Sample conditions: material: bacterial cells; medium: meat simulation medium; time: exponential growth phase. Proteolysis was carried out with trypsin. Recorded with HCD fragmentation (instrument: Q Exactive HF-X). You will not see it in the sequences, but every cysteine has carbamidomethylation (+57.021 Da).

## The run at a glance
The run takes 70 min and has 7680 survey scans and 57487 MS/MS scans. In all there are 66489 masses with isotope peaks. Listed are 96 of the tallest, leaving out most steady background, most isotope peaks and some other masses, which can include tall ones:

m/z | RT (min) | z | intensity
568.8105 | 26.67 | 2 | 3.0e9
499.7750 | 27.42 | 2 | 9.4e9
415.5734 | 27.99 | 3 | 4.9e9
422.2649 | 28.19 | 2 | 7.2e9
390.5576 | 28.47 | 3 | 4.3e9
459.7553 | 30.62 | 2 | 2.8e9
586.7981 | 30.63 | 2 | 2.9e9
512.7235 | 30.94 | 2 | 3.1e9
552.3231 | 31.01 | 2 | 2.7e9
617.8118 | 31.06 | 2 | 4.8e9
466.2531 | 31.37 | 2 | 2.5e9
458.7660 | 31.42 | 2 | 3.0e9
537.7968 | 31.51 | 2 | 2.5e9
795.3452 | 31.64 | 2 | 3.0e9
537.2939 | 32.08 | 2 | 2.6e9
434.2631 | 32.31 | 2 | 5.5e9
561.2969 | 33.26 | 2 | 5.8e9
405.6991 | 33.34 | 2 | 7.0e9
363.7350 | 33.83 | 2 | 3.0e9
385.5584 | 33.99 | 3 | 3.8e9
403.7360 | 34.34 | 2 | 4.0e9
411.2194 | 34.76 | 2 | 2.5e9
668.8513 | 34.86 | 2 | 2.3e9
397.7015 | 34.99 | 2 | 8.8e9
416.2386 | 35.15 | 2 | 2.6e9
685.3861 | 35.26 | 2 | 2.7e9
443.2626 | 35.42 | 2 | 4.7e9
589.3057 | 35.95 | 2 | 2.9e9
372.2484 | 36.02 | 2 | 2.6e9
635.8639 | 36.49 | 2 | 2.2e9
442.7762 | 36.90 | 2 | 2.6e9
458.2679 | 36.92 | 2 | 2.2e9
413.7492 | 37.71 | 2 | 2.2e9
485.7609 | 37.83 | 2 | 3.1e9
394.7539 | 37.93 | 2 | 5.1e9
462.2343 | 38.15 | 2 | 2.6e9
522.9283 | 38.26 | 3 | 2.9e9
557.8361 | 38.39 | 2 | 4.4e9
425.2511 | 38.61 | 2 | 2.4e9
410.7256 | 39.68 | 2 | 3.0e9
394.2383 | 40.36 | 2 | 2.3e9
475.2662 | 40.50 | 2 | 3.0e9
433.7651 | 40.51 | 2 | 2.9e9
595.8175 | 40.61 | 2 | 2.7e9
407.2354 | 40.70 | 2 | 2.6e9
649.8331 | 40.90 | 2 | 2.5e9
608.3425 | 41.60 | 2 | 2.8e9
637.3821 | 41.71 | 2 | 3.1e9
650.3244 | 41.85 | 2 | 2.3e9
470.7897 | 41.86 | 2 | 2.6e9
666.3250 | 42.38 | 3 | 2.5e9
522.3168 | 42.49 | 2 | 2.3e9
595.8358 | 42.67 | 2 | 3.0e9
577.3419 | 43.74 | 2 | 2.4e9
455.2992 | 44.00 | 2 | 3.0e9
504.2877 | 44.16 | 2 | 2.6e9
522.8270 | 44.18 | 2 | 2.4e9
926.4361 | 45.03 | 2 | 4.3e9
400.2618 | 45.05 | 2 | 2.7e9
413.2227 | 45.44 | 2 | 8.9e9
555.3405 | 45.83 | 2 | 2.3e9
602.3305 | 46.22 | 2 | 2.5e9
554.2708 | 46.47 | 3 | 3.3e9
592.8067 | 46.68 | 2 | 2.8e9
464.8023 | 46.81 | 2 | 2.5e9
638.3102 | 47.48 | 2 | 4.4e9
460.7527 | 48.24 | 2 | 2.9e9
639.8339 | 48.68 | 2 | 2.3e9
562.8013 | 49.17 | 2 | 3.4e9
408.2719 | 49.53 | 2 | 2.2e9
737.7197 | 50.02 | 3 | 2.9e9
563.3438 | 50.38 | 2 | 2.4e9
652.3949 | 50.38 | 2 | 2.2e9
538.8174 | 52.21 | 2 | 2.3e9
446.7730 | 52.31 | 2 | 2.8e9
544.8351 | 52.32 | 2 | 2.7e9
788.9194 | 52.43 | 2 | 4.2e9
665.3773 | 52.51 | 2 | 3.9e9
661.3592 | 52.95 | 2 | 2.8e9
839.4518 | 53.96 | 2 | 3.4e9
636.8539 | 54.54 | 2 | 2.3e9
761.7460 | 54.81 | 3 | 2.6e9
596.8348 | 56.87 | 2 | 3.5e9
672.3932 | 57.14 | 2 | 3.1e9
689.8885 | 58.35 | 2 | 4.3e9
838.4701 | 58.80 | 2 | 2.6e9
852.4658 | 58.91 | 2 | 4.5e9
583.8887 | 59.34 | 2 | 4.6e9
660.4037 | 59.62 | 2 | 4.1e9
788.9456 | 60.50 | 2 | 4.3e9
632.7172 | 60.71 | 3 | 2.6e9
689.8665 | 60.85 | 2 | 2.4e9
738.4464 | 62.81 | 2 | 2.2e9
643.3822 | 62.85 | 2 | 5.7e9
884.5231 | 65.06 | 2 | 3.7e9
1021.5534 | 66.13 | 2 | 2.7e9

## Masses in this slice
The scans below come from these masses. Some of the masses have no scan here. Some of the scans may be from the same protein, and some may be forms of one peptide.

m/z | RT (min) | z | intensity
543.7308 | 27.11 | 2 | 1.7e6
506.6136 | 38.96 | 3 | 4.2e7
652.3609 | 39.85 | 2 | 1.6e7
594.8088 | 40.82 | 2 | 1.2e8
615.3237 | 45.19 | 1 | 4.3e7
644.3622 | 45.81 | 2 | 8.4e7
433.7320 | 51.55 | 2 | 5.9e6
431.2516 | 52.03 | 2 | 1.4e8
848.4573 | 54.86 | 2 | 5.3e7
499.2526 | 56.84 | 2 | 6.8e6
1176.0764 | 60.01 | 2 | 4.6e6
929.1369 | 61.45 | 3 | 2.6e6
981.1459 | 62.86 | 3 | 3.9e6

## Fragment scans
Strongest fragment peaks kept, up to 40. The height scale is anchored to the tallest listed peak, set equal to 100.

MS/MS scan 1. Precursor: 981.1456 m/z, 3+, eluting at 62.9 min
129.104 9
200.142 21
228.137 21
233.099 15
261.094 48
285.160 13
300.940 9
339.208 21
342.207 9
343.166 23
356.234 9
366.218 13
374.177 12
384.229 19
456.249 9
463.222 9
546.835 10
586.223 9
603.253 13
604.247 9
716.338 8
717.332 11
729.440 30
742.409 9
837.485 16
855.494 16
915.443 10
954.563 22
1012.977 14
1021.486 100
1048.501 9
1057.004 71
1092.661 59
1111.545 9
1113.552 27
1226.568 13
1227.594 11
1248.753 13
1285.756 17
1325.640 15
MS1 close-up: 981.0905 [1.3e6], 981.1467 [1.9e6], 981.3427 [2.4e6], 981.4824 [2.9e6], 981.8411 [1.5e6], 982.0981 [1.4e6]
Rank 1: MELNDLLAPDNYNIVDDIEKYNSDK
P(correct): 0.99
Alternatives: none found
Ions assigned: 1021.486: y17^2, 1057.004: y18^2, 261.094: b2, 1113.552: y19^2, 343.166: LND internal, 200.142: LN-CO internal, 228.137: LN internal, 1325.640: y11, 233.099: a2, 1012.977: y17-NH3^2, 603.253: b5, 374.177: b3, 1227.594: y21^2, 717.332: PDNYNI internal, 915.443: y15^2, 456.249: LNDL internal, 1111.545: y9, 342.207: DLL internal, 604.247: PDNYN internal, 586.223: b5-NH3, 463.222: y4, 129.104: y1-H2O, 716.338: b6

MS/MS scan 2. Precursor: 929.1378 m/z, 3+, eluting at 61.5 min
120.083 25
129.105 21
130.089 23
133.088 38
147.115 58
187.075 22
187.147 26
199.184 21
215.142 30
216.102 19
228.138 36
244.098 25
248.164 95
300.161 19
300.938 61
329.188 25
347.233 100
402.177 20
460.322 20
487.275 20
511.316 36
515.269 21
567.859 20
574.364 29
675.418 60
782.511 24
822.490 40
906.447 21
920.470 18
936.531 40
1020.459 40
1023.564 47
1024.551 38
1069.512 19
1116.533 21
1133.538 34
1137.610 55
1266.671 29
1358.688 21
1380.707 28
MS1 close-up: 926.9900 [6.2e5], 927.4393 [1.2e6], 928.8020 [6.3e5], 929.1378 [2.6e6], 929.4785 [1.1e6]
Rank 1: LTNWENFDLLSANENSNFTNIVTK as its M+1 isotope
P(correct): 0.99
Alternatives: none found
Ions assigned: 347.233: y3, 248.164: y2, 675.418: y6, 147.115: y1, 1137.610: y10, 1023.564: y9, 1020.459: b8, 936.531: y8, 822.490: y7, 228.138: NI internal, 1133.538: b9, 215.142: b2, 574.364: y5, 1380.707: y12, 187.147: a2, 120.083: imm F, 244.098: EN internal, 329.188: b3, 130.089: y1-NH3, 515.269: b4, 129.105: y1-H2O, 460.322: y4, 487.275: a4, 216.102: TN internal

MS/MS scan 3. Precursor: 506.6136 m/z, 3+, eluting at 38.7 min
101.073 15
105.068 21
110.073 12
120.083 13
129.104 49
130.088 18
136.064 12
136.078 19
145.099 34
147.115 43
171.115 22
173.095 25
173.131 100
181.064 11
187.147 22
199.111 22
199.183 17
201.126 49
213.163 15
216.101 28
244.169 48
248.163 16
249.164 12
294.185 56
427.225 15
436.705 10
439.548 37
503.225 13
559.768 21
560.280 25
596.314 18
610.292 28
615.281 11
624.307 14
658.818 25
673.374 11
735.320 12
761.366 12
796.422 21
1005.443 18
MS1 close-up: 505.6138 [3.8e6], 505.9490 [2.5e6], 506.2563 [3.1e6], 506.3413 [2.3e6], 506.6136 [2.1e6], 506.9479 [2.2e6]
Rank 1: TALILEKDN[Deamidated]GDVTK
P(correct): 0.60
Alternatives: none found
Ions assigned: 129.104: y1-H2O, 147.115: y1, 145.099: a2, 560.280: y10^2, 173.095: b2, 130.088: y1-NH3, 248.163: y2, 673.374: y12^2

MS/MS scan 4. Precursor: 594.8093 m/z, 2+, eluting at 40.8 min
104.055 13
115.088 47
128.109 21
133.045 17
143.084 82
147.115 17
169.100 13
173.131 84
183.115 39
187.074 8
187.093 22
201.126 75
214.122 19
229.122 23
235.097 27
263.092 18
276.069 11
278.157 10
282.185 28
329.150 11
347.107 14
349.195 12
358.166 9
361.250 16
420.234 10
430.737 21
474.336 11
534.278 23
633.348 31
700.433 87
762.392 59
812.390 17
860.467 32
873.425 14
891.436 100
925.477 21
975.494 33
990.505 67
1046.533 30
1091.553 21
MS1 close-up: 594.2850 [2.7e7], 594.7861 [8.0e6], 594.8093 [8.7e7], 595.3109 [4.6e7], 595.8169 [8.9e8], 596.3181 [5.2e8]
Rank 1: AAADCPELTLK
P(correct): 0.99
Alternatives: none found
Ions assigned: 700.433: y6, 143.084: b2, 115.088: a2, 975.494: y8, 860.467: y7, 1046.533: y9, 430.737: y7^2, 214.122: b3, 147.115: y1, 133.045: imm C(cam), 361.250: y3, 347.107: ADC internal, 474.336: y4, 329.150: b4

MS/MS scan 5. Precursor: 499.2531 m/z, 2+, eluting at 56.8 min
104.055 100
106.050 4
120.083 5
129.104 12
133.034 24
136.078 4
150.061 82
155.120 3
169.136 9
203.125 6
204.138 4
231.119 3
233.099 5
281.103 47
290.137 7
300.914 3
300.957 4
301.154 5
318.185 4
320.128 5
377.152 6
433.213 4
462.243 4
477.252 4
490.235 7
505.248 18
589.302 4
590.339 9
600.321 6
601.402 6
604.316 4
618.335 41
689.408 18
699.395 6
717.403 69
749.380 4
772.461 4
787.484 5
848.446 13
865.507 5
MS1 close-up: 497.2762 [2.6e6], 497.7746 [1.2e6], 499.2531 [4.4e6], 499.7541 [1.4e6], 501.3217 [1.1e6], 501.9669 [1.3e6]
Rank 1: KGDGFLVMM
P(correct): 0.99
Alternatives: none found
Ions assigned: 104.055: imm M, 150.061: y1, 717.403: b7, 281.103: y2, 618.335: b6, 689.408: a7, 505.248: b5, 848.446: b8, 590.339: a6, 203.125: VM-CO internal, 699.395: b7-H2O, 377.152: GDGF internal, 600.321: b6-H2O, 120.083: imm F, 320.128: DGF internal, 301.154: b3, 477.252: a5, 318.185: GFL internal, 433.213: DGFL internal, 231.119: VM internal

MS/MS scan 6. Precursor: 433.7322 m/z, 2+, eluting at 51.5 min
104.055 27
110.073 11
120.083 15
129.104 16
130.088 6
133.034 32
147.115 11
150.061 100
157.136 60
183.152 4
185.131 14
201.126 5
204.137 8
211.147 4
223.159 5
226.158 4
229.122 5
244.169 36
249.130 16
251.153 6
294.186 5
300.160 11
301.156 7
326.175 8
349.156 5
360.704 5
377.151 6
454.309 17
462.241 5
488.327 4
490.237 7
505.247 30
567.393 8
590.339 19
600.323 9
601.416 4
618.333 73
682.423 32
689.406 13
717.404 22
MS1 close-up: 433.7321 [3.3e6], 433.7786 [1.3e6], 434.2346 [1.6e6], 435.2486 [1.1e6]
Compared with scan 5, this peptide measures about 131.04 Da lighter. Recurring here: scan 5's b3, b5, b6, b7 and y1.
Rank 1: KGDGFLVM
P(correct): 0.95
Alternatives: none found
Ions assigned: 150.061: y1, 618.333: b6, 505.247: b5, 104.055: imm M, 717.404: b7, 590.339: a6, 249.130: y2, 120.083: imm F, 689.406: a7, 600.323: b6-H2O, 301.156: b3, 377.151: GDGF internal

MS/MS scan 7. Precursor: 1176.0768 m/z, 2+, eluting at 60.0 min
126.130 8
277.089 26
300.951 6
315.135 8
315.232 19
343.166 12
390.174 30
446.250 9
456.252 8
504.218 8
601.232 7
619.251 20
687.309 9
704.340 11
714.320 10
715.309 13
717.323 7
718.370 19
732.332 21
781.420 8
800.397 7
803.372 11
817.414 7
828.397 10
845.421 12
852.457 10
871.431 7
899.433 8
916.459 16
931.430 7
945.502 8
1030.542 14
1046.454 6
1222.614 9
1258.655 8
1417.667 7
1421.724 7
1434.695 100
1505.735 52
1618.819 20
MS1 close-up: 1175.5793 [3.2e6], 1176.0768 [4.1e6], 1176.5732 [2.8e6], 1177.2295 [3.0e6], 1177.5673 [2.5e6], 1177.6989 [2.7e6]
Rank 1: M[Oxidation]ELNDLLAPDNYNIVDDIEK as its M+1 isotope
P(correct): 0.99
Alternatives: none found
Ions assigned: 1434.695: y12, 1505.735: y13, 390.174: b3, 277.089: b2, 732.332: b6, 619.251: b5, 1618.819: y14, 718.370: y6, 916.459: b8, 715.309: b6-NH3, 845.421: b7, 343.166: LND internal, 704.340: a6, 852.457: b8-CH4SO, 714.320: b6-H2O, 828.397: b7-NH3, 1222.614: y10, 899.433: b8-NH3, 456.252: LNDL internal, 781.420: b7-CH4SO, 504.218: b4, 945.502: y8, 1417.667: y12-NH3, 601.232: b5-H2O

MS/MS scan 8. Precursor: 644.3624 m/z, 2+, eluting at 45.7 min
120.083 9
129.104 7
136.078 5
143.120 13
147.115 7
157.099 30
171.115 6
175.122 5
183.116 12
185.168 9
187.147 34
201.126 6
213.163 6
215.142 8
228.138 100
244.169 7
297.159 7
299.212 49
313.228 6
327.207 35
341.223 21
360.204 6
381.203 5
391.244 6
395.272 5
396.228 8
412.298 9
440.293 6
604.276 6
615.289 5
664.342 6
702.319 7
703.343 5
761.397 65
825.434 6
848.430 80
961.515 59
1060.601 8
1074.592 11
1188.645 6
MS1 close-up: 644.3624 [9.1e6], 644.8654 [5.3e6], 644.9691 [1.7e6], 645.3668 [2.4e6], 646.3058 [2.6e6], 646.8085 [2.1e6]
Rank 1: VGAVISPGSEMLK
P(correct): 0.99
Alternatives: none found
Ions assigned: 228.138: b3, 848.430: y8, 761.397: y7, 961.515: y9, 299.212: a4, 327.207: b4, 157.099: b2, 341.223: GAVI internal, 143.120: AV-CO internal, 183.116: IS-H2O internal, 185.168: VI-CO internal, 412.298: a5, 129.104: a2, 147.115: y1, 664.342: y6, 1188.645: y12, 213.163: VI internal, 391.244: y3, 440.293: b5, 201.126: IS internal, 171.115: AV internal, 381.203: y7^2, 615.289: PGSEML internal

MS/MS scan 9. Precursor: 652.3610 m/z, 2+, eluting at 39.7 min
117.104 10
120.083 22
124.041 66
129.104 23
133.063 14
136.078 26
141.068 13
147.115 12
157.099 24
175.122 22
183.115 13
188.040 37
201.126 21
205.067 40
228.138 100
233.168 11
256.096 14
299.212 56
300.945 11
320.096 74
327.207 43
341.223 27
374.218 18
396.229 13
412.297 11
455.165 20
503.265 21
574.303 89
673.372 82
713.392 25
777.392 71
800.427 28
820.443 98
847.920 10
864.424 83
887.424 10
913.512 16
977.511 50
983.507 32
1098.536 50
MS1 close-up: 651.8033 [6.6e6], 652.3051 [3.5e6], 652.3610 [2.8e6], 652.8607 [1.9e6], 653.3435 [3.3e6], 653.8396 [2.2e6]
Relative to scan 8, this peptide measures about 16.00 Da heavier. Shared peaks include scan 8's b2, b3, b4 and y1. Moved by the same mass: scan 8's y7 to 777.392, y8 to 864.424, y9 to 977.511.
Rank 1: VGAVISPGSEM[Oxidation]LK
P(correct): 0.99
Alternatives: none found
Ions assigned: 228.138: b3, 864.424: y8, 777.392: y7, 299.212: a4, 977.511: y9, 327.207: b4, 800.427: y8-CH4SO, 341.223: GAVI internal, 713.392: y7-CH4SO, 157.099: b2, 129.104: a2, 913.512: y9-CH4SO, 147.115: y1

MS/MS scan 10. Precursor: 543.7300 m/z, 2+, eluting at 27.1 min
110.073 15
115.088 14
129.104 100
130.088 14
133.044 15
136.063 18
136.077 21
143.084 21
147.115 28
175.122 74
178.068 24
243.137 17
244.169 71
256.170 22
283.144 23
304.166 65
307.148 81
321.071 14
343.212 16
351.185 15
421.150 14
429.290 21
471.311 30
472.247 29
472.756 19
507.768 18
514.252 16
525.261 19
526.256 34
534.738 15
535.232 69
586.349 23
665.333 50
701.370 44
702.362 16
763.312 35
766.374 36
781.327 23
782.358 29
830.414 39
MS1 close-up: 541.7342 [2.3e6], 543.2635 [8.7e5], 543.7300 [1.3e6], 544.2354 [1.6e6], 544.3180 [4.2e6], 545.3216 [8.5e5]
Rank 1: CCTPTEYR
P(correct): 0.55
Alternatives: none found
Ions assigned: 175.122: y1, 665.333: y5, 766.374: y6, 136.077: imm Y, 133.044: a1, 321.071: b2

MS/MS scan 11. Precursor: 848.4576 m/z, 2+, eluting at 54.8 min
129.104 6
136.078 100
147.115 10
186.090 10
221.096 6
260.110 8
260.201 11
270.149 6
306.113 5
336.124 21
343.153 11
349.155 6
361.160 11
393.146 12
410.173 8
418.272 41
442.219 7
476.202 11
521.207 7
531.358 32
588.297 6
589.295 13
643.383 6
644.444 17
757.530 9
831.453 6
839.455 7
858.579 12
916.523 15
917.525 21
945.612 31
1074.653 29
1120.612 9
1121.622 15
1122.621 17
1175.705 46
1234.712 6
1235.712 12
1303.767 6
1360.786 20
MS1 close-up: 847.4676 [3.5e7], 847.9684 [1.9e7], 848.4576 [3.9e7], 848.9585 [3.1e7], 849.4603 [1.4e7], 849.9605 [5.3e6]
Rank 1: DGYGQTESTLIIGTLK
P(correct): 0.99
Alternatives: none found
Ions assigned: 136.078: imm Y, 1175.705: y11, 418.272: y4, 531.358: y5, 945.612: y9, 1074.653: y10, 336.124: b3, 1360.786: y13, 644.444: y6, 393.146: b4, 858.579: y8, 260.201: y2, 147.115: y1, 186.090: GQ internal, 757.530: y7, 521.207: b5, 839.455: prec-H2O^2, 349.155: YGQ internal, 221.096: GY internal, 643.383: y12-H2O^2, 1303.767: y12, 129.104: y1-H2O

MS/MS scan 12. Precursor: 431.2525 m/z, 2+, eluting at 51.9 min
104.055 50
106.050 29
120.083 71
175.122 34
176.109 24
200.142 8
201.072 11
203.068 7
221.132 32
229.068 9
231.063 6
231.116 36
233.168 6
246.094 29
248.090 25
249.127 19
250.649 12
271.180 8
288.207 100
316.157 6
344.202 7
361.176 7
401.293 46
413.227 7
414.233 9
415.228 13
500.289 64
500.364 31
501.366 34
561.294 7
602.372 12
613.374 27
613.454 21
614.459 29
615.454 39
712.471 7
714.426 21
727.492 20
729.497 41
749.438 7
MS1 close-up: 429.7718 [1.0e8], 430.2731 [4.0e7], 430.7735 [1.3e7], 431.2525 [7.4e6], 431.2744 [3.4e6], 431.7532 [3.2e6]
Rank 1: FTLPDLR
P(correct): 0.99
Alternatives: none found
Ions assigned: 288.207: y2, 120.083: imm F, 500.289: y4, 231.116: b2-H2O, 175.122: y1, 221.132: a2, 613.374: y5, 714.426: y6, 249.127: b2, 250.649: y4^2, 271.180: y2-NH3, 344.202: b3-H2O

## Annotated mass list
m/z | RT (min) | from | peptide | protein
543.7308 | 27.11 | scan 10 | CCTPTEYR (uncertain) | Acyl--CoA ligase (A0A1D2KGC6), if the peptide is right
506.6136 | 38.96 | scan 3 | TALILEKDN[Deamidated]GDVTK (uncertain) | Acyl--CoA ligase (A0A1D2KGC6), if the peptide is right
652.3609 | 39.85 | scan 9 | VGAVISPGSEM[Oxidation]LK | Acyl--CoA ligase (A0A1D2KGC6)
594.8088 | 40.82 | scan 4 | AAADCPELTLK | Acyl--CoA ligase (A0A1D2KGC6)
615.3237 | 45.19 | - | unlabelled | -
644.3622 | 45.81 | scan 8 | VGAVISPGSEMLK | Acyl--CoA ligase (A0A1D2KGC6)
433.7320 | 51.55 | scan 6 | KGDGFLVM | Acyl--CoA ligase (A0A1D2KGC6)
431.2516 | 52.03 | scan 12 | FTLPDLR | Acyl--CoA ligase (A0A1D2KGC6)
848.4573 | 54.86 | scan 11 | DGYGQTESTLIIGTLK | Acyl--CoA ligase (A0A1D2KGC6)
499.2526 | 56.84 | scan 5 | KGDGFLVMM | Acyl--CoA ligase (A0A1D2KGC6)
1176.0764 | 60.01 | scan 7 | M[Oxidation]ELNDLLAPDNYNIVDDIEK as its M+1 isotope | Acyl--CoA ligase (A0A1D2KGC6)
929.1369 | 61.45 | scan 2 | LTNWENFDLLSANENSNFTNIVTK as its M+1 isotope | Acyl--CoA ligase (A0A1D2KGC6)
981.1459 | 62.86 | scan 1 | MELNDLLAPDNYNIVDDIEKYNSDK | Acyl--CoA ligase (A0A1D2KGC6)

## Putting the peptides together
- Scans 1, 2, 4, 5, 6, 7, 8, 9, 11 and 12: 9 peptides of Acyl--CoA ligase (CNY62_06000, A0A1D2KGC6). These scans cover residues 1-25, 63-71, 87-99, 128-138, 145-168, 284-290 and 317-332 of its 521 residues. Scans 3 and 10 may belong here too.